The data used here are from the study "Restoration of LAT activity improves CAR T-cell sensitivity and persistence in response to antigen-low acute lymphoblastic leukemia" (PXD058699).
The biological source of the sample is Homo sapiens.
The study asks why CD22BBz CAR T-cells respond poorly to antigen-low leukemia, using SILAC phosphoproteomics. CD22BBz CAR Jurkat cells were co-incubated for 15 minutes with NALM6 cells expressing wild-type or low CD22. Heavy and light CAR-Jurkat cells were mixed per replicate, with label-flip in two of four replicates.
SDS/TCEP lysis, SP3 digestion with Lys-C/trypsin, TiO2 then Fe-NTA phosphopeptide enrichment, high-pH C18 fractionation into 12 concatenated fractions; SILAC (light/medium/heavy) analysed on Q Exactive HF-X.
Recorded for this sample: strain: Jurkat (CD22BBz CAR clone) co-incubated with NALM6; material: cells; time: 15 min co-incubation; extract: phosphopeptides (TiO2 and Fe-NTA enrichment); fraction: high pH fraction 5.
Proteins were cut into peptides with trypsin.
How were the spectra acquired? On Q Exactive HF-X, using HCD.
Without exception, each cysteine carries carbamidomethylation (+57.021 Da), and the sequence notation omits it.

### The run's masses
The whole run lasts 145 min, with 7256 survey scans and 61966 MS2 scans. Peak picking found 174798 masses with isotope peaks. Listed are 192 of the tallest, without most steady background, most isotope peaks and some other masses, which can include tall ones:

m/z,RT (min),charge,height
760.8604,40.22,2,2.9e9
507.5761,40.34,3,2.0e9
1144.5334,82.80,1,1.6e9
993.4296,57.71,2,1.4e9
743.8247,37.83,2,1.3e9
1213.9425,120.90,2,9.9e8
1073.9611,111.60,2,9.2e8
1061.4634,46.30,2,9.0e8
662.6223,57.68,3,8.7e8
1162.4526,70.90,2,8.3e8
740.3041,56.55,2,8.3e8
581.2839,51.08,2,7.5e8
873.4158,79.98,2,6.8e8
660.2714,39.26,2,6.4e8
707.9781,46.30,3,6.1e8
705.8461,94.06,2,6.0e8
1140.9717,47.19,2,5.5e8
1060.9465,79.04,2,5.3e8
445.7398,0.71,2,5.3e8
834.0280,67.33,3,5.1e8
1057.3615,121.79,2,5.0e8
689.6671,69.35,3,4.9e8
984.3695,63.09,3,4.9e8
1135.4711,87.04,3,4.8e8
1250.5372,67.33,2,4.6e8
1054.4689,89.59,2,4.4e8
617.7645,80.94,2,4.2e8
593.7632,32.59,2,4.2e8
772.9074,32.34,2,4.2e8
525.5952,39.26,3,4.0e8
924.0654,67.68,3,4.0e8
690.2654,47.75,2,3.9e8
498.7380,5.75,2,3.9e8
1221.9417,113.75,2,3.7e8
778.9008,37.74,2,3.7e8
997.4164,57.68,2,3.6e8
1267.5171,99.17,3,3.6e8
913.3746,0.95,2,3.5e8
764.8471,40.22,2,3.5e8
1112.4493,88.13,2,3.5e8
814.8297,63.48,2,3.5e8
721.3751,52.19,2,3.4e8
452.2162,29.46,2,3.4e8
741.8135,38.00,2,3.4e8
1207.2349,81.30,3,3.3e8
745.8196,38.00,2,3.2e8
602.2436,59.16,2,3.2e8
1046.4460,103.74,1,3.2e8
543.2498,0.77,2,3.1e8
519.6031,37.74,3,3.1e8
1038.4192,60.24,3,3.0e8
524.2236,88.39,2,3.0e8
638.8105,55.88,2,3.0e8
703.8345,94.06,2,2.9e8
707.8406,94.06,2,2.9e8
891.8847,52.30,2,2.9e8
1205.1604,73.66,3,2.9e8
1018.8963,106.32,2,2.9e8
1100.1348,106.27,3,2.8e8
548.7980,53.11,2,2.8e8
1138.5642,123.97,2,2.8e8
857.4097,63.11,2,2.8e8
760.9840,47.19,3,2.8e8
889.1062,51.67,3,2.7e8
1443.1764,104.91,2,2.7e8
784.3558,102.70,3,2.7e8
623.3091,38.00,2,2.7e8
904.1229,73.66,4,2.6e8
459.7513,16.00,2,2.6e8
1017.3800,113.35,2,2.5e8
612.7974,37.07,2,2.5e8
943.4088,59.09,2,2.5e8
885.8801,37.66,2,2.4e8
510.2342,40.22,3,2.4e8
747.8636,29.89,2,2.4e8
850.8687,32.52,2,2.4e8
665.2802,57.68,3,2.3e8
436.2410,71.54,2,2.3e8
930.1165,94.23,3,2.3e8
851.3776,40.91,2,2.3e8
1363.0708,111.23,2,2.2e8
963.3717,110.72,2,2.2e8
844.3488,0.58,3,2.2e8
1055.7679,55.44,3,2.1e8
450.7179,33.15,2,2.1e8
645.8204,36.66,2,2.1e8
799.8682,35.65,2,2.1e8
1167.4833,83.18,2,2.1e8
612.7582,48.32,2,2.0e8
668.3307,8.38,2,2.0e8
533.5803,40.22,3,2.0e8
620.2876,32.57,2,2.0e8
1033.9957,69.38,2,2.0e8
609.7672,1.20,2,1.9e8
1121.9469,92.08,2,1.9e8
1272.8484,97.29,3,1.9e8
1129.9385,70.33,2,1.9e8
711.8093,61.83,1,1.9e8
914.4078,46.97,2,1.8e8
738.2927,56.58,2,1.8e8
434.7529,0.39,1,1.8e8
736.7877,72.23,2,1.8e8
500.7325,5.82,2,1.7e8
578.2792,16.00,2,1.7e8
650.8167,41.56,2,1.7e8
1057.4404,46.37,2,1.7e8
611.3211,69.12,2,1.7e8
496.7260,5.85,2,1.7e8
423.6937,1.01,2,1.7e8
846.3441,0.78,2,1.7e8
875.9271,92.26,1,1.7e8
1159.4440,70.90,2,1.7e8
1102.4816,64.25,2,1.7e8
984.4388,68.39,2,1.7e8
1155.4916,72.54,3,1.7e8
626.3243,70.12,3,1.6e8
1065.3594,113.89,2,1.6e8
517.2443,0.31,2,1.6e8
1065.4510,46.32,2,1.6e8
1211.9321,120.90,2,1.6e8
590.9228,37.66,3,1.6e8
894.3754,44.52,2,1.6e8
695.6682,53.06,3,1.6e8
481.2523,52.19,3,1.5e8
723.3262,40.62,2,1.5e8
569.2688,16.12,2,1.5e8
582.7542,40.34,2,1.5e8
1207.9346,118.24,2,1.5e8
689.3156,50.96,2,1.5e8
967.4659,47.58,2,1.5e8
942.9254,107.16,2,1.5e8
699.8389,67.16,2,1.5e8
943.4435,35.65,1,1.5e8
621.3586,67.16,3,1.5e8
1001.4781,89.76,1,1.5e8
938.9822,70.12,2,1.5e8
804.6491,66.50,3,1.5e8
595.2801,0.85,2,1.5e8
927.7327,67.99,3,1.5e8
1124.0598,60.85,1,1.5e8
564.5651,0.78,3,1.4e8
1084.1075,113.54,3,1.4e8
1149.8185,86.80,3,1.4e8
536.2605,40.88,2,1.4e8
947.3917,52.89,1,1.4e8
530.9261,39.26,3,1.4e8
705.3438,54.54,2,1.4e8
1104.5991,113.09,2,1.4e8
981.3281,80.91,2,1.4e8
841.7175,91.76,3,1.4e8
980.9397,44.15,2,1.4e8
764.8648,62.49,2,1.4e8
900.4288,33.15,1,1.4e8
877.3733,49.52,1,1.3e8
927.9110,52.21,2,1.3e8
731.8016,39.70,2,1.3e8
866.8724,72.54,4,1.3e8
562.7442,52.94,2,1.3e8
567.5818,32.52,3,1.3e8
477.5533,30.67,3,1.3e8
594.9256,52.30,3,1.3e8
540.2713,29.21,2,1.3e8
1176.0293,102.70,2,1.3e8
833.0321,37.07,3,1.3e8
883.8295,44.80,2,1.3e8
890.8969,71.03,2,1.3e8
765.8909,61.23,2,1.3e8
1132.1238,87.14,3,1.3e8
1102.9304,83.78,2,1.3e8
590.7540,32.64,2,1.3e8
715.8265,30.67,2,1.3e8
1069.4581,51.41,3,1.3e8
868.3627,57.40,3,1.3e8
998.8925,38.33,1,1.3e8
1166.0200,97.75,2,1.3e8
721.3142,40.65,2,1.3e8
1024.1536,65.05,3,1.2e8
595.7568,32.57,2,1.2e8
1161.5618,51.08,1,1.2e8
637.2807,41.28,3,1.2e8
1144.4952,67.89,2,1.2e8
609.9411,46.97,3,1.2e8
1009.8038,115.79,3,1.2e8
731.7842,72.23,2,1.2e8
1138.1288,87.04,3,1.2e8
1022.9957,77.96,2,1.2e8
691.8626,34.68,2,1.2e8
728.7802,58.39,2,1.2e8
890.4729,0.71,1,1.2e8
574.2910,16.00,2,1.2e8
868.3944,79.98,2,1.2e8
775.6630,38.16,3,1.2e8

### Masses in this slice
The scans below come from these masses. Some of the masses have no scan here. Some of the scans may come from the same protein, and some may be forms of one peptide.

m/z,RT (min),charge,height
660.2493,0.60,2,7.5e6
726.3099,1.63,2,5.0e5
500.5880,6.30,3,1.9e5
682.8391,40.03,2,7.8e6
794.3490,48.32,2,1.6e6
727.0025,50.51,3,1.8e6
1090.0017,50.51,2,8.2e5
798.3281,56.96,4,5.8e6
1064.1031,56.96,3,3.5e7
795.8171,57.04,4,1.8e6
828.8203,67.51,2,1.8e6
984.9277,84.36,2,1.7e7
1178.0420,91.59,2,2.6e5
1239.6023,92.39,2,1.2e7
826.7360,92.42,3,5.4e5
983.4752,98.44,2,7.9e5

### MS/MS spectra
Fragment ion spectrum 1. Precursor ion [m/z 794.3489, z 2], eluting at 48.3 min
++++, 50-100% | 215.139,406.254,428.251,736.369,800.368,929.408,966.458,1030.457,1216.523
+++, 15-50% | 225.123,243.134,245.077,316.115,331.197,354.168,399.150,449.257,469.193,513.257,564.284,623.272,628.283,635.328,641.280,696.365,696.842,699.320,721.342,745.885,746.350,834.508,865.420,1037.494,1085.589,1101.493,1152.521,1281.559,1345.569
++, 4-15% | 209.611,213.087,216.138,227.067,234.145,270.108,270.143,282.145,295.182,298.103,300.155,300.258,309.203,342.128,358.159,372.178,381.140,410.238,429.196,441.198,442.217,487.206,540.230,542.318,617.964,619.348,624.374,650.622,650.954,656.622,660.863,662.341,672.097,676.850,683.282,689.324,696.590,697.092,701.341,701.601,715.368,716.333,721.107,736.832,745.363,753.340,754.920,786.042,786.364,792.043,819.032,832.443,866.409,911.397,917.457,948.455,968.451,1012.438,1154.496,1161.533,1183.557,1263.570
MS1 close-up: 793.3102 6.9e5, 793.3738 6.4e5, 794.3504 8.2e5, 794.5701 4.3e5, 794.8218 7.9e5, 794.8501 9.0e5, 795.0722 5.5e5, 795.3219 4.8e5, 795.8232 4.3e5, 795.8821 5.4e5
Peak labels: 295.182: y2, 442.217: y3, 513.257: y4, 628.283: y5, 699.320: y6, 800.368: y7, 929.408: y8, 1030.457: y9, 1101.493: y10, 1216.523: y11, 1345.569: y12, 243.134: b2, 372.178: b3, 487.206: b4, 449.257: y4-CH4SO, 564.284: y5-CH4SO, 736.369: y7-CH4SO, 911.397: y8-H2O, 966.458: y9-CH4SO, 1037.494: y10-CH4SO, 1152.521: y11-CH4SO, 1281.559: y12-CH4SO, 225.123: b2-H2O, 354.168: b3-H2O, 469.193: b4-H2O, 540.230: b5-H2O, 641.280: b6-H2O, 215.139: a2, 298.103: internal EDA-H2O, 316.115: internal EDA, 358.159: internal LED, 429.196: internal LEDA
ID: ELEDATETADAM(+15.99)NR(+6.02)
Estimated confidence: confident, 99%
Other candidates: none
Source protein: Myosin-9 (MYH9, P35579)

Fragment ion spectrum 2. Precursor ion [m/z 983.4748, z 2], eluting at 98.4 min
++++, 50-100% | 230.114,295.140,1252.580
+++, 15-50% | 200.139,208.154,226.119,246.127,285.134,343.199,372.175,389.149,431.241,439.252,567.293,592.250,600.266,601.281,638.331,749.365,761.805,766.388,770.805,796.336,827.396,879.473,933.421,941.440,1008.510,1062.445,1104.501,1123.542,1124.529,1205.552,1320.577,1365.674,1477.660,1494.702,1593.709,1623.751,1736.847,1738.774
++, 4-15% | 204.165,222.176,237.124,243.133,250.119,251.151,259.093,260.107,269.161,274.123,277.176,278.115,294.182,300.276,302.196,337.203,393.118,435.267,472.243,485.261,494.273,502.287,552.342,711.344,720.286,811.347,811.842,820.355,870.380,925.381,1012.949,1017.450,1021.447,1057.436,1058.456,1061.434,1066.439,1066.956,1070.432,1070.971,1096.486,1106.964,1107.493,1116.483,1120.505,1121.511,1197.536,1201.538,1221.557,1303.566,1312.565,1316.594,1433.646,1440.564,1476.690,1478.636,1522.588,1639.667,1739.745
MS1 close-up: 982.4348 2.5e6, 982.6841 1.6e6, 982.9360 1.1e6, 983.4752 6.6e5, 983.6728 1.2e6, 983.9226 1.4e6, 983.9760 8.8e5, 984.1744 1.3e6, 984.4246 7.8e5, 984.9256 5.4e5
Peak labels: 222.176: y2, 337.203: y3, 567.293: y5, 638.331: y6, 766.388: y7, 879.473: y8, 1008.510: y9, 1123.542: y10, 1252.580: y11, 1365.674: y12, 1494.702: y13, 1623.751: y14, 1736.847: y15, 230.114: b2, 343.199: b3, 472.243: b4, 601.281: b5, 204.165: y2-H2O, 749.365: y7-NH3, 431.241: y8-H2O^2, 1476.690: y13-H2O, 372.175: internal LEE, 485.261: internal LEEL
ID: TQLEELEDELQATEDAK(+4.03)
Estimated confidence: confident, 99%
Other candidates: none
Source protein: Myosin-9 (MYH9, P35579) (or a close relative)

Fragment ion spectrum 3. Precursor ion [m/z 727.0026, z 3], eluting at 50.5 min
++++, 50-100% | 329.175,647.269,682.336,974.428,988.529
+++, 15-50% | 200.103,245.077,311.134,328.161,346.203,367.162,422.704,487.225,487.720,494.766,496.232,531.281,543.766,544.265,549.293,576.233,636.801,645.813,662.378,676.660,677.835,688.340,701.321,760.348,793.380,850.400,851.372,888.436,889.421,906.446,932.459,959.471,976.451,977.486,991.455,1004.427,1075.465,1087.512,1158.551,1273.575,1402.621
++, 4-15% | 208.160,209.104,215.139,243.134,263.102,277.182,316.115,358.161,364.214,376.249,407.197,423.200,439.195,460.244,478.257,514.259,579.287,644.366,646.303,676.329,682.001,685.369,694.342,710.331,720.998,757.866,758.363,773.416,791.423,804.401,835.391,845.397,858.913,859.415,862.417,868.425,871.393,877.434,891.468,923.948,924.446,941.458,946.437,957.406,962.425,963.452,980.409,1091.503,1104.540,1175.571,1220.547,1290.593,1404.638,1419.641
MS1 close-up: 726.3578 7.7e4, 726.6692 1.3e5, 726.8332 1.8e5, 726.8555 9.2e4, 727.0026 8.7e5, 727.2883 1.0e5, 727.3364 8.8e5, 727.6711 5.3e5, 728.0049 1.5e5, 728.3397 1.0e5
Peak labels: 208.160: y2, 576.233: y5, 647.269: y6, 760.348: y7, 1004.427: y9, 1075.465: y10, 200.103: b2, 328.161: b3, 862.417: b7, 991.455: b8, 496.232: b8^2, 1104.540: b9, 1175.571: b10, 1290.593: b11, 645.813: b11^2, 1419.641: b12, 710.331: b12^2, 859.415: b15^2, 277.182: y3-H3PO4, 364.214: y4-H3PO4, 478.257: y5-H3PO4, 549.293: y6-H3PO4, 662.378: y7-H3PO4, 791.423: y8-H3PO4, 871.393: y8-H2O, 906.446: y9-H3PO4, 977.486: y10-H3PO4, 877.434: y16-H3PO4^2, 941.458: y17-H3PO4^2, 311.134: b3-NH3, 439.195: b4-NH3, 845.397: b7-NH3, 422.704: b7-H2O^2, 423.200: b7-NH3^2, 974.428: b8-NH3, 487.225: b8-H2O^2, 487.720: b8-NH3^2, 1087.512: b9-NH3, 543.766: b9-H2O^2, 544.265: b9-NH3^2, 1158.551: b10-NH3, 579.287: b10-H2O^2, 1273.575: b11-NH3, 636.801: b11-H2O^2, 1402.621: b12-NH3, 701.321: b12-H2O^2, 757.866: b13-H2O^2, 758.363: b13-NH3^2, 793.380: b14-H2O^2, 850.400: b15-H2O^2, 694.342: parent-H3PO4^3, 720.998: parent-H2O^3, 215.139: internal EL-CO, 243.134: internal EL, 245.077: internal DE, 316.115: internal ADE, 358.161: internal DEL, 407.197: internal ER(+6.02)D
ID: QAQQER(+6.02)DELADEIANSS(+79.97)GK(+4.03)
Estimated confidence: fairly confident, 85%
Other candidates: QAQQER(+6.02)DELADEIANS(+79.97)SGK(+4.03) [doubtful, 15%]
Positional isomers that this scan does not fully resolve.
Source protein: Myosin-9 (MYH9, P35579)

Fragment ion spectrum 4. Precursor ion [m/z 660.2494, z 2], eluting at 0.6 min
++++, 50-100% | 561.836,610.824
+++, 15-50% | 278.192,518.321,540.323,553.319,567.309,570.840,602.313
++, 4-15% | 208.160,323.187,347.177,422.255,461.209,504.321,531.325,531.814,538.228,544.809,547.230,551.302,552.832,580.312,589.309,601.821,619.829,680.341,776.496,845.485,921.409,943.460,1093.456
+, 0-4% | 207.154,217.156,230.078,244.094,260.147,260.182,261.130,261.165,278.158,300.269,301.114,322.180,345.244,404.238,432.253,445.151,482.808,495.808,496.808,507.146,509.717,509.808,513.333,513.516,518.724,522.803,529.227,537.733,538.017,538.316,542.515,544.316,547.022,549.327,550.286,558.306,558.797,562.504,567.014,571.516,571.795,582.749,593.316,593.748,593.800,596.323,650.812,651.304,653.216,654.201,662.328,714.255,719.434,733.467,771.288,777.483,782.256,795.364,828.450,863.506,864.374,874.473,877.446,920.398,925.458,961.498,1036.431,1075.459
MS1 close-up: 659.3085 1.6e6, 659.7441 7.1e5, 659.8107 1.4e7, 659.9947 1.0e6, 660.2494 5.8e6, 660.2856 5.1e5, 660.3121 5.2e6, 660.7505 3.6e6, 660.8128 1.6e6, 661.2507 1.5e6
Peak labels: 208.160: y2, 323.187: y3, 422.255: y4, 551.302: y5, 680.341: y6, 795.364: y7, 301.114: b4, 662.328: y6-H2O, 921.409: y9-H3PO4, 461.209: y9-H3PO4^2, 1036.431: y10-H3PO4, 518.724: y10-H3PO4^2, 1093.456: y11-H3PO4, 547.230: y11-H3PO4^2, 582.749: y12-H3PO4^2
ID: GAGDGS(+79.97)DEEVDGK(+4.03)
Estimated confidence: fairly confident, 90%
Other candidates: none
Source protein: Myosin-9 (MYH9, P35579)

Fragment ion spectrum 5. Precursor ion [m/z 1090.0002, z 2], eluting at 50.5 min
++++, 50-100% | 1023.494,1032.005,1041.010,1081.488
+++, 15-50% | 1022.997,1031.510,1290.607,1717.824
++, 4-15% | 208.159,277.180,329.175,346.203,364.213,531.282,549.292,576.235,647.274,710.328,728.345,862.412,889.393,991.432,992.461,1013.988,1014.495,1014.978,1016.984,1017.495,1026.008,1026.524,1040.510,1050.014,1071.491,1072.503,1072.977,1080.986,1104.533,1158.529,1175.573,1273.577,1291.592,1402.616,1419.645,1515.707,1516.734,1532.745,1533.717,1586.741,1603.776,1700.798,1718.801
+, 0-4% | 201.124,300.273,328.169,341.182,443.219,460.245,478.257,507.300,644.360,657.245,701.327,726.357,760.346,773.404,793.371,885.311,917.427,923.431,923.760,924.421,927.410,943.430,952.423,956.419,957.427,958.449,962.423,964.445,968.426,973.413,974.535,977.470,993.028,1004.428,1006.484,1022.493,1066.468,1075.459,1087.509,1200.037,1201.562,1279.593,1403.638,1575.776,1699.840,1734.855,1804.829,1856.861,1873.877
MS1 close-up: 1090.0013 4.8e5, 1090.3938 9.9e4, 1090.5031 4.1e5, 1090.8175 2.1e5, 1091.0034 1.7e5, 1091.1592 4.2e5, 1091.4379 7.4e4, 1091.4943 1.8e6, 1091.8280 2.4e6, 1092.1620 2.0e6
The same neutral mass as scan 3, in a different charge state and at about the same time. Shared peaks include that scan's b12, b12^2, y2, y5, y6, y7, y9 and y10.
Peak labels: 208.159: y2, 576.235: y5, 647.274: y6, 760.346: y7, 889.393: y8, 1004.428: y9, 1075.459: y10, 862.412: b7, 1104.533: b9, 1175.573: b10, 1290.607: b11, 1419.645: b12, 710.328: b12^2, 1532.745: b13, 1603.776: b14, 1717.824: b15, 1804.829: b16, 277.180: y3-H3PO4, 364.213: y4-H3PO4, 478.257: y5-H3PO4, 549.292: y6-H3PO4, 977.470: y10-H3PO4, 917.427: y16-H2O^2, 1016.984: y18-H2O^2, 1087.509: b9-NH3, 1158.529: b10-NH3, 1273.577: b11-NH3, 1402.616: b12-NH3, 701.327: b12-H2O^2, 1515.707: b13-NH3, 1586.741: b14-NH3, 793.371: b14-H2O^2, 1700.798: b15-NH3, 1873.877: b17-H3PO4, 1575.776: a14, 1041.010: parent-H3PO4^2, 1080.986: parent-H2O^2, 1081.488: parent-NH3^2
ID: QAQQER(+6.02)DELADEIANSS(+79.97)GK(+4.03)
Estimated confidence: fairly confident, 95%
Other candidates: none
Source protein: Myosin-9 (MYH9, P35579)

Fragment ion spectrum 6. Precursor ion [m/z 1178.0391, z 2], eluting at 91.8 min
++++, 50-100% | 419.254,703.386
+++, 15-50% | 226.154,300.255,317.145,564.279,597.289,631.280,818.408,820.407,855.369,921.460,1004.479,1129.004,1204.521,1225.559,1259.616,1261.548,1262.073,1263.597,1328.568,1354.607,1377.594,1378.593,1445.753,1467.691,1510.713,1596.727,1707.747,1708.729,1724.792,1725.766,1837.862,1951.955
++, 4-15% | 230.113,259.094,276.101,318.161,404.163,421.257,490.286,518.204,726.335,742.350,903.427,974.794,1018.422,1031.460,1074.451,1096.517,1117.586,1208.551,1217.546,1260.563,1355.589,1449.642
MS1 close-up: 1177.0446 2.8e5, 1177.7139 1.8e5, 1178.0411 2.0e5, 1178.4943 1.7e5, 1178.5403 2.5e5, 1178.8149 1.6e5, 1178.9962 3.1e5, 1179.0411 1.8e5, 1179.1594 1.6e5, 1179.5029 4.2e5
Peak labels: 597.289: y5, 726.335: y6, 855.369: y7, 1096.517: y9, 1225.559: y10, 1354.607: y11, 1467.691: y12, 1596.727: y13, 1724.792: y14, 1837.862: y15, 276.101: b2, 404.163: b3, 518.204: b4, 631.280: b5, 1208.551: y10-NH3, 1707.747: y14-NH3
ID: M(+15.99)QQNIQELEEQLEEEESAR(+6.02)
Estimated confidence: confident, 99%
Other candidates: none
Source protein: Myosin-9 (MYH9, P35579)

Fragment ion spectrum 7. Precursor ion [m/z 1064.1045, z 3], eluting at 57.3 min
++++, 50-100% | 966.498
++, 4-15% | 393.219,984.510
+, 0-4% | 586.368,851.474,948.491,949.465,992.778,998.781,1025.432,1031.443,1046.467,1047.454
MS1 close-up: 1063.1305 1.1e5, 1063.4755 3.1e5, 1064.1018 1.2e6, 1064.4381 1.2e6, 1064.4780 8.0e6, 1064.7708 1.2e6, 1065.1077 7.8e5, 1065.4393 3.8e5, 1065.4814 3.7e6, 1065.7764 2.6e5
Peak labels: 1031.443: parent-H3PO4^3
ID: S(+79.97)PQNDDHSDTDS(+79.97)EENR(+6.02)DNQQFLTTVK(+4.03)
Estimated confidence: doubtful, 10%
Other candidates: S(+79.97)PQNDDHS(+79.97)DTDSEENR(+6.02)DNQQFLTTVK(+4.03) [doubtful, 10%]; S(+79.97)PQNDDHSDTDSEENR(+6.02)DNQQFLT(+79.97)TVK(+4.03) [doubtful, 10%]; S(+79.97)PQNDDHSDTDSEENR(+6.02)DNQQFLTT(+79.97)VK(+4.03) [doubtful, 10%]
Positional isomers that this scan does not fully resolve.
Source protein: Poly(ADP-ribose) glycohydrolase (PARG, Q86W56), if the peptide is right

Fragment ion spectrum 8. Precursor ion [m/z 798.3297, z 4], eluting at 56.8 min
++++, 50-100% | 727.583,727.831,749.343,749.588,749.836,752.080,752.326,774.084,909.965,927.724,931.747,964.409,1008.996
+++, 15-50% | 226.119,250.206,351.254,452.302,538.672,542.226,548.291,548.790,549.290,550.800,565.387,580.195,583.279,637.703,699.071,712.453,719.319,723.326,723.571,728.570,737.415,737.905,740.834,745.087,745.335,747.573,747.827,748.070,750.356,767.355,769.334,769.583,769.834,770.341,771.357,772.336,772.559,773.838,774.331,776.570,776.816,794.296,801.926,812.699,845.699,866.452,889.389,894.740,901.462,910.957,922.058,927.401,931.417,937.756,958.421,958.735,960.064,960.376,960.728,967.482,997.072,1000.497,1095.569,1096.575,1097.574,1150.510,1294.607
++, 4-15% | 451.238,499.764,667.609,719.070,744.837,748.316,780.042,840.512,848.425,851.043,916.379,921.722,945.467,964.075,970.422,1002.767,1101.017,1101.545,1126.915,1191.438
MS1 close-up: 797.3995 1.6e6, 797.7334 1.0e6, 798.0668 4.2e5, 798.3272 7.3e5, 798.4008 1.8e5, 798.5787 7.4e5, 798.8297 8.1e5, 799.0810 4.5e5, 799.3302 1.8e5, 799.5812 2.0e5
Peak labels: 250.206: y2, 351.254: y3, 452.302: y4, 565.387: y5, 712.453: y6, 840.512: y7, 737.415: y12^2, 801.926: y13^2, 866.452: y14^2, 909.965: y15^2, 967.482: y16^2, 901.462: y15-NH3^2, 1008.996: y17-H2O^2, 1150.510: y19-NH3^2, 580.195: b10-H3PO4^2, 637.703: b11-H3PO4^2, 1126.915: b19-H3PO4^2, 773.838: parent-H3PO4^4, 774.084: parent-H3PO4^4 iso1, 774.331: parent-H3PO4^4 iso2
ID: S(+79.97)PQNDDHS(+79.97)DTDSEENR(+6.02)DNQQFLTTVK(+4.03)
Estimated confidence: tentative, 50%
Other candidates: S(+79.97)PQNDDHSDT(+79.97)DSEENR(+6.02)DNQQFLTTVK(+4.03) [doubtful, 30%]; SPQNDDHS(+79.97)DT(+79.97)DSEENR(+6.02)DNQQFLTTVK(+4.03) [doubtful, 5%]
Positional isomers that this scan does not fully resolve.
Source protein: Poly(ADP-ribose) glycohydrolase (PARG, Q86W56)

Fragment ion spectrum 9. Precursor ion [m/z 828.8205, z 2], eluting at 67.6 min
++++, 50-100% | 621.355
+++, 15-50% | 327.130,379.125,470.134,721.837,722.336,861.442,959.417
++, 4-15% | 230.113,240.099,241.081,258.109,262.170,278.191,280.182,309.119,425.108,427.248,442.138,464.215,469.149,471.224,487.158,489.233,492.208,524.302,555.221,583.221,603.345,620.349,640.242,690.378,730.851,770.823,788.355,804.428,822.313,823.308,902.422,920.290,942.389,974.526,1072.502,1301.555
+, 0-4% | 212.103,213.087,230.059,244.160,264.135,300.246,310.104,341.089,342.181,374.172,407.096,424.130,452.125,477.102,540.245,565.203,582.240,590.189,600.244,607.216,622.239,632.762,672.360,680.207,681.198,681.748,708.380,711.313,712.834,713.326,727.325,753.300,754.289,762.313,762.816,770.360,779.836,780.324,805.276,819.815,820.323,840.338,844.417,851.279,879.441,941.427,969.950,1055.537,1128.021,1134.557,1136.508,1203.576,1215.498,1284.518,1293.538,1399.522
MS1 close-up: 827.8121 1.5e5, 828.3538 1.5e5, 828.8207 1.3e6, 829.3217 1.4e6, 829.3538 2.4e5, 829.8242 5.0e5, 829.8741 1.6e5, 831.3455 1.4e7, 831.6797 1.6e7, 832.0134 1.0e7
Peak labels: 280.182: y2, 427.248: y3, 524.302: y4, 621.355: y5, 788.355: y6, 959.417: y8, 1072.502: y9, 1399.522: y11, 258.109: b2, 425.108: b3, 262.170: y2-H2O, 603.345: y5-H2O, 690.378: y6-H3PO4, 804.428: y7-H3PO4, 861.442: y8-H3PO4, 942.389: y8-NH3, 974.526: y9-H3PO4, 1134.557: y10-H3PO4, 1215.498: y10-NH3, 1301.555: y11-H3PO4, 240.099: b2-H2O, 241.081: b2-NH3, 327.130: b3-H3PO4, 407.096: b3-H2O, 487.158: b4-H3PO4, 600.244: b5-H3PO4, 680.207: b5-H2O, 681.198: b5-NH3, 851.279: b7-H2O, 230.113: a2, 779.836: parent-H3PO4^2, 819.815: parent-H2O^2, 342.181: internal PPF, 374.172: internal PFE, 471.224: internal PPFE, 820.323: parent-H2O^2 iso1
ID: QES(+79.97)CLGNS(+79.97)PPFEK(+4.03)
Estimated confidence: confident, 99%
Other candidates: none
Source protein: Poly(ADP-ribose) glycohydrolase (PARG, Q86W56)

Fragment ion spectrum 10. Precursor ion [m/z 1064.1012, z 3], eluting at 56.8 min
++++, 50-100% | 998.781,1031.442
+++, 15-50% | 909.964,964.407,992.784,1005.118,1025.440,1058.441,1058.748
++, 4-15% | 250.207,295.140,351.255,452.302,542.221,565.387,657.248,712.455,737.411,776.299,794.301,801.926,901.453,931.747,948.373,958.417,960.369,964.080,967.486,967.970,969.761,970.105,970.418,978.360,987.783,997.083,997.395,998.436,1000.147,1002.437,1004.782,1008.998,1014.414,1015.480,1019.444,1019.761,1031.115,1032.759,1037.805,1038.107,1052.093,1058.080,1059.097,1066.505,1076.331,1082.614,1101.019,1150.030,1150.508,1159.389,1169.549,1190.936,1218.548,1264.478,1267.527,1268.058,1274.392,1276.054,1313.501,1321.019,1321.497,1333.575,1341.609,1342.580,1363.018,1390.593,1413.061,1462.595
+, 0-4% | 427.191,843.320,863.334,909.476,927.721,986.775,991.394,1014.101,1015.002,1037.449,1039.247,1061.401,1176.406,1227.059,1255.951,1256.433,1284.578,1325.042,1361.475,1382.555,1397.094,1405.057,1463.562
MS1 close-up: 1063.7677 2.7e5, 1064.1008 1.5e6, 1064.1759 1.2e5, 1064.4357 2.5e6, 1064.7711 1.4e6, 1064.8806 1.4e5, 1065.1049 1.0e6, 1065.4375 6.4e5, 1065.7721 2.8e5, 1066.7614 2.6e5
Peak labels: 250.207: y2, 351.255: y3, 452.302: y4, 565.387: y5, 712.455: y6, 1082.614: y9, 737.411: y12^2, 801.926: y13^2, 909.964: y15^2, 967.486: y16^2, 1267.527: y20^2, 1325.042: y21^2, 1382.555: y22^2, 427.191: b4, 542.221: b5, 657.248: b6, 794.301: b7, 1076.331: b9, 901.453: y15-NH3^2, 1008.998: y17-H3PO4^2, 1066.505: y18-H3PO4^2, 1218.548: y20-H3PO4^2, 1276.054: y21-H3PO4^2, 1333.575: y22-H3PO4^2, 1390.593: y23-H3PO4^2, 295.140: b3-H2O, 776.299: b7-H2O, 863.334: b8-H3PO4, 978.360: b9-H3PO4, 1274.392: b11-H3PO4, 1190.936: b20-H3PO4^2, 1264.478: b21-H3PO4^2, 1321.019: b22-H3PO4^2, 1031.442: parent-H3PO4^3
ID: SPQNDDHS(+79.97)DT(+79.97)DSEENR(+6.02)DNQQFLTTVK(+4.03)
Estimated confidence: confident, 98%
Other candidates: none
Source protein: Poly(ADP-ribose) glycohydrolase (PARG, Q86W56)

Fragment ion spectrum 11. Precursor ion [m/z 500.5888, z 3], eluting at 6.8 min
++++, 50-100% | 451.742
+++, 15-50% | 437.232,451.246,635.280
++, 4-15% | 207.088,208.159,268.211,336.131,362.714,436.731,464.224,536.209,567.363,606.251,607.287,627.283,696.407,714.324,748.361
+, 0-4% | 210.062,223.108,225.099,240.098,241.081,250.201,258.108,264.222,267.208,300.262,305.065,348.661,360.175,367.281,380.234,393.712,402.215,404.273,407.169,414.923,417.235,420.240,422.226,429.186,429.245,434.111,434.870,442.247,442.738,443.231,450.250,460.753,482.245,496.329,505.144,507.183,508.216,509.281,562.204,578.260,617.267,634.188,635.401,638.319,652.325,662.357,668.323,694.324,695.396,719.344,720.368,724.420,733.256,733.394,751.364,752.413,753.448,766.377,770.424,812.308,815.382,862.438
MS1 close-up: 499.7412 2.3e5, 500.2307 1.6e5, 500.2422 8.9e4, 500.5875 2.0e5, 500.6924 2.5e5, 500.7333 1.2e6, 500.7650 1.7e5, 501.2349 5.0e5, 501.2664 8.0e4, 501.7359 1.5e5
Peak labels: 380.234: y3, 509.281: y4, 638.319: y5, 404.273: b3, 662.357: b5, 733.394: b6, 862.438: b7
ID: R(+6.02)QLEEAEEEAQR(+6.02)
Estimated confidence: doubtful, 35%
Other candidates: none
Source protein: Myosin-9 (MYH9, P35579), if the peptide is right

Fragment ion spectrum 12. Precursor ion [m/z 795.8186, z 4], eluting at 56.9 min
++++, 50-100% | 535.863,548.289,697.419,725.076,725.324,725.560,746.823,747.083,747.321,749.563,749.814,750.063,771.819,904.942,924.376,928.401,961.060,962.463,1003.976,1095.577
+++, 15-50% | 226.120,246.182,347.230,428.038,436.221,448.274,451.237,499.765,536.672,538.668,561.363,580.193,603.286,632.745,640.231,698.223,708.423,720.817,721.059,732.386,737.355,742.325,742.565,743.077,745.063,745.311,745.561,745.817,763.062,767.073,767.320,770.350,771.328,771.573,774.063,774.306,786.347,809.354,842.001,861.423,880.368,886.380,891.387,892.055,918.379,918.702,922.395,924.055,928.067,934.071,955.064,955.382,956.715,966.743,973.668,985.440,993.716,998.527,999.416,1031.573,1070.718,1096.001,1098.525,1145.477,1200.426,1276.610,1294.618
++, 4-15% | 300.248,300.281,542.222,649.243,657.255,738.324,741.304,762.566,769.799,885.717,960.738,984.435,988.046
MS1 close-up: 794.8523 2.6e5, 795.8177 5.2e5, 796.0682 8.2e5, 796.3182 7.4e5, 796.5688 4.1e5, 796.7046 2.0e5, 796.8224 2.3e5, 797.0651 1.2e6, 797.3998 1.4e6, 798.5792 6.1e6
Relative to scan 10, this peptide measures about 10.04 Da lighter. Moved by the same mass, divided by the ion's charge: that scan's y12^2 to 732.386, y15^2 to 904.942, y16^2 to 962.463.
Peak labels: 246.182: y2, 347.230: y3, 448.274: y4, 561.363: y5, 708.423: y6, 732.386: y12^2, 861.423: y14^2, 904.942: y15^2, 962.463: y16^2, 1003.976: y17-H2O^2, 1145.477: y19-NH3^2, 580.193: b10-H3PO4^2, 771.328: parent-H3PO4^4, 771.573: parent-H3PO4^4 iso1, 771.819: parent-H3PO4^4 iso2
ID: S(+79.97)PQNDDHS(+79.97)DTDSEENRDNQQFLTTVK
Estimated confidence: tentative, 55%
Other candidates: S(+79.97)PQNDDHSDT(+79.97)DSEENRDNQQFLTTVK [doubtful, 20%]; SPQNDDHS(+79.97)DT(+79.97)DSEENRDNQQFLTTVK [doubtful, 10%]
Positional isomers that this scan does not fully resolve.
Source protein: Poly(ADP-ribose) glycohydrolase (PARG, Q86W56)

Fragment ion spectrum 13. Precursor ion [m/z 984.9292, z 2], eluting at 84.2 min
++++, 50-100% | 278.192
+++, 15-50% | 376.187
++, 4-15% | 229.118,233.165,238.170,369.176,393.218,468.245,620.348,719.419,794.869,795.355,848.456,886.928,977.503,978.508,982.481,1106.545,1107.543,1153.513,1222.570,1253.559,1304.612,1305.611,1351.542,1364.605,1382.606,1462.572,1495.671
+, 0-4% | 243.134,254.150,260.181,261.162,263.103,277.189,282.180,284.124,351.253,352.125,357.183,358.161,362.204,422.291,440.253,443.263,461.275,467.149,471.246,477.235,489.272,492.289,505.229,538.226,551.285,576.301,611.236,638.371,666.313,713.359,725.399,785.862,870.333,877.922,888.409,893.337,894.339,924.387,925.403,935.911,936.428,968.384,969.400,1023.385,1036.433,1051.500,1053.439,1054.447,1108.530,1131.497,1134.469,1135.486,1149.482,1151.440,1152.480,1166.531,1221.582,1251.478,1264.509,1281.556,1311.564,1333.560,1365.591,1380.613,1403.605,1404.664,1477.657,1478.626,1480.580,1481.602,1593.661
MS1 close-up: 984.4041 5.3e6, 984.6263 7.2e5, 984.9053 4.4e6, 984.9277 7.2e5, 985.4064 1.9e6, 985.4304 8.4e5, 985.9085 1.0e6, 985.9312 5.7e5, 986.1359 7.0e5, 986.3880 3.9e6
Peak labels: 238.170: y2, 351.253: y3, 422.291: y4, 638.371: y6, 725.399: y7, 982.481: y9, 1149.482: y10, 1264.509: y11, 1351.542: y12, 1480.580: y13, 1593.661: y14, 229.118: b2, 376.187: b3, 489.272: b4, 620.348: y6-H2O, 1051.500: y10-H3PO4, 1166.531: y11-H3PO4, 1253.559: y12-H3PO4, 1382.606: y13-H3PO4, 1462.572: y13-H2O, 461.275: a4, 477.235: internal FIES, 505.229: internal DFIE
ID: LDFIESDS(+79.97)PCSSEALSK(+4.03)
Estimated confidence: confident, 99%
Other candidates: none
Source protein: Eukaryotic translation initiation factor 4 gamma 3 (EIF4G3, O43432)

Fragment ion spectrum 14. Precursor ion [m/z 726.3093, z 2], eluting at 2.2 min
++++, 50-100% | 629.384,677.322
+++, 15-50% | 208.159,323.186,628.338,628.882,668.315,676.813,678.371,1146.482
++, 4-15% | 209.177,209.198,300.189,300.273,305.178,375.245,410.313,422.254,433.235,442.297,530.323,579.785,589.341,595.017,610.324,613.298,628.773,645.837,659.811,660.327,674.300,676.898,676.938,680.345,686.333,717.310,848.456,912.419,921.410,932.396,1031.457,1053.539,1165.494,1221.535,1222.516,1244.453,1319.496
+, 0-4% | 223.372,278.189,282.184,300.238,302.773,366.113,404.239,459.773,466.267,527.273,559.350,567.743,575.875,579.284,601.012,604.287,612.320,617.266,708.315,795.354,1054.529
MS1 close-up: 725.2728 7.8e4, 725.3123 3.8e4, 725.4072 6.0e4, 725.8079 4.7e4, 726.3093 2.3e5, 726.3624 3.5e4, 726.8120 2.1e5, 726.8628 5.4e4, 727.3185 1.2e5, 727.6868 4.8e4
Against scan 4, this peptide measures about 132.12 Da heavier. Shared peaks include that scan's y2, y3, y4 and y6. Shifted by that mass: that scan's b4 to 433.235 (b5 here).
Peak labels: 208.159: y2, 323.186: y3, 422.254: y4, 680.345: y6, 1319.496: y13, 433.235: b5, 1244.453: b12, 305.178: y3-H2O, 404.239: y4-H2O, 921.410: y9-H3PO4, 674.300: b8-H3PO4, 932.396: b10-H3PO4, 1031.457: b11-H3PO4, 1146.482: b12-H3PO4, 677.322: parent-H3PO4^2, 717.310: parent-H2O^2
ID: K(+4.03)GAGDGS(+79.97)DEEVDGK(+4.03)
Estimated confidence: confident, 99%
Other candidates: none
Source protein: Myosin-9 (MYH9, P35579)

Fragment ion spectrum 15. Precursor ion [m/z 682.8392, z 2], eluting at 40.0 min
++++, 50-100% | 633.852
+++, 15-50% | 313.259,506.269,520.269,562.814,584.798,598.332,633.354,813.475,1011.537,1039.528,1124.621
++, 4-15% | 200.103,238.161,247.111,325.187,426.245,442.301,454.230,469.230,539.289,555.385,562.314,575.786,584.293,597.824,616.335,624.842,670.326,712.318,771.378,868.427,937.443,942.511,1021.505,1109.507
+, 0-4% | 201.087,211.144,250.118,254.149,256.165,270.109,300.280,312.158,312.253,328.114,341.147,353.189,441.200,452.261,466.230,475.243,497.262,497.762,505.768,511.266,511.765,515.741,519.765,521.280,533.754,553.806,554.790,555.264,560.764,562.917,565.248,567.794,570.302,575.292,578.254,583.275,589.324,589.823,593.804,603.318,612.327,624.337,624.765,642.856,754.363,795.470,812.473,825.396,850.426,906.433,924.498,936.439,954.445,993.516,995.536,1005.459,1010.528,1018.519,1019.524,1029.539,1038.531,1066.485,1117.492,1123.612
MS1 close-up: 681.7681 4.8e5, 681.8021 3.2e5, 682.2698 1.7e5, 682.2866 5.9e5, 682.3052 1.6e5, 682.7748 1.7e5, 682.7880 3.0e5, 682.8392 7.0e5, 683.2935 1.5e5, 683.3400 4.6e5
Peak labels: 313.259: y2, 442.301: y3, 555.385: y4, 813.475: y6, 942.511: y7, 1109.507: y8, 555.264: y8^2, 256.165: b3, 924.498: y7-H2O, 1011.537: y8-H3PO4, 506.269: y8-H3PO4^2, 1124.621: y9-H3PO4, 562.814: y9-H3PO4^2, 598.332: y10-H3PO4^2, 325.187: b4-H3PO4, 454.230: b5-H3PO4, 583.275: b6-H3PO4, 712.318: b7-H3PO4, 825.396: b8-H3PO4, 954.445: b9-H3PO4, 633.852: parent-H3PO4^2
ID: AALS(+79.97)EEELER(+6.02)K(+4.03)
Estimated confidence: confident, 99%
Other candidates: none
Source protein: Eukaryotic translation initiation factor 4 gamma 3 (EIF4G3, O43432)

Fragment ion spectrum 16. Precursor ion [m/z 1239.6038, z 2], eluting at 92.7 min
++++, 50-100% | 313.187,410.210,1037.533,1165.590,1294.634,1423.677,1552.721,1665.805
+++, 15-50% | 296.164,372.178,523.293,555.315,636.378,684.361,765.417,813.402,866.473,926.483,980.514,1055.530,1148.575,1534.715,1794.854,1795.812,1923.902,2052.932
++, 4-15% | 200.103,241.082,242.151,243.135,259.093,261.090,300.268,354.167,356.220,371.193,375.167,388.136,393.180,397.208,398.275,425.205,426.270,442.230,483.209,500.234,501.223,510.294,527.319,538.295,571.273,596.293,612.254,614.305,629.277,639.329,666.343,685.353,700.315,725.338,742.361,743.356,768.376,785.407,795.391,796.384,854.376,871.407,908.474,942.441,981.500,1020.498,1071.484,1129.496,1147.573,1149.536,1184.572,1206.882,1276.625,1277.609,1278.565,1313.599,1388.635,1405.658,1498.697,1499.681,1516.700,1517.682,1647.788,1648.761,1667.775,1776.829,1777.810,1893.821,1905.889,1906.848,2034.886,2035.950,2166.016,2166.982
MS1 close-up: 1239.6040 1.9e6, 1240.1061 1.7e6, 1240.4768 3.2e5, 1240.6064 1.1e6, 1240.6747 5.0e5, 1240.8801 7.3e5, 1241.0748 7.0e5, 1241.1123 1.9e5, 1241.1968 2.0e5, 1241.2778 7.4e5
Peak labels: 296.164: y2, 410.210: y3, 523.293: y4, 636.378: y5, 765.417: y6, 866.473: y7, 980.514: y8, 1037.533: y9, 1165.590: y10, 1294.634: y11, 1423.677: y12, 1552.721: y13, 1665.805: y14, 1794.854: y15, 1923.902: y16, 2052.932: y17, 2166.016: y18, 313.187: b3, 426.270: b4, 555.315: b5, 684.361: b6, 813.402: b7, 926.483: b8, 1055.530: b9, 1184.572: b10, 1313.599: b11, 1498.697: b13, 393.180: y3-NH3, 1020.498: y9-NH3, 1147.573: y10-H2O, 1148.575: y10-NH3, 1276.625: y11-H2O, 1277.609: y11-NH3, 1405.658: y12-H2O, 1534.715: y13-H2O, 1647.788: y14-H2O, 1648.761: y14-NH3, 1776.829: y15-H2O, 1777.810: y15-NH3, 1905.889: y16-H2O, 1906.848: y16-NH3, 538.295: b5-NH3, 666.343: b6-H2O, 795.391: b7-H2O, 908.474: b8-H2O, 398.275: a4, 527.319: a5, 785.407: a7, 200.103: internal AQ, 241.082: internal EE-H2O, 242.151: internal QL, 243.135: internal LE, 259.093: internal EE, 354.167: internal LEE-H2O, 356.220: internal ELI, 371.193: internal QLE, 372.178: internal LEE, 388.136: internal EEE, 442.230: internal AQLE, 500.234: internal QLEE, 501.223: internal LEEE
ID: IAQLEEELEEEQGNTELINDR(+6.02)
Estimated confidence: confident, 99%
Other candidates: none
Source protein: Myosin-9 (MYH9, P35579)

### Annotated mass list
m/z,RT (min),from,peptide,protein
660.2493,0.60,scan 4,GAGDGS(+79.97)DEEVDGK(+4.03),MYH9
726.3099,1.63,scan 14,K(+4.03)GAGDGS(+79.97)DEEVDGK(+4.03),MYH9
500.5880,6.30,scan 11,R(+6.02)QLEEAEEEAQR(+6.02) (only a guess),"MYH9, if the peptide is right"
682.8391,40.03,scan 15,AALS(+79.97)EEELER(+6.02)K(+4.03),EIF4G3
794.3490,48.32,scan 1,ELEDATETADAM(+15.99)NR(+6.02),MYH9
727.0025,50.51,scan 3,QAQQER(+6.02)DELADEIANSS(+79.97)GK(+4.03) (site uncertain),MYH9
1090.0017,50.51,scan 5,QAQQER(+6.02)DELADEIANSS(+79.97)GK(+4.03),MYH9
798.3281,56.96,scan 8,S(+79.97)PQNDDHS(+79.97)DTDSEENR(+6.02)DNQQFLTTVK(+4.03) (site uncertain),PARG
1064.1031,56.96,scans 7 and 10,SPQNDDHS(+79.97)DT(+79.97)DSEENR(+6.02)DNQQFLTTVK(+4.03),PARG
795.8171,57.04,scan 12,S(+79.97)PQNDDHS(+79.97)DTDSEENRDNQQFLTTVK (site uncertain),PARG
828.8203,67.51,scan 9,QES(+79.97)CLGNS(+79.97)PPFEK(+4.03),PARG
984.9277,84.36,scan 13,LDFIESDS(+79.97)PCSSEALSK(+4.03),EIF4G3
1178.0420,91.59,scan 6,M(+15.99)QQNIQELEEQLEEEESAR(+6.02),MYH9
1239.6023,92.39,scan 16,IAQLEEELEEEQGNTELINDR(+6.02),MYH9
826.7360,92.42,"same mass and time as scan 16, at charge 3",IAQLEEELEEEQGNTELINDR(+6.02),MYH9
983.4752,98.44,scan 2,TQLEELEDELQATEDAK(+4.03),MYH9 (or a close relative)

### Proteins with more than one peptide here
- Scans 1, 2, 3, 4, 5, 6, 14 and 16: 7 peptides of Myosin-9 (MYH9, P35579). These scans cover residues 941-959, 1539-1555, 1698-1716, 1731-1751, 1899-1912 and 1937-1950 of its 1960 residues. 1 of the peptides could also come from a close relative. Scan 11 may belong here too.
- Scans 8, 9, 10 and 12: 2 peptides of Poly(ADP-ribose) glycohydrolase (PARG, Q86W56). These scans cover residues 190-215 and 284-296 of its 976 residues. Scan 7 may belong here too.
- Scans 13 and 15: 2 peptides of Eukaryotic translation initiation factor 4 gamma 3 (EIF4G3, O43432). These scans cover residues 1215-1225 and 1402-1418 of its 1585 residues.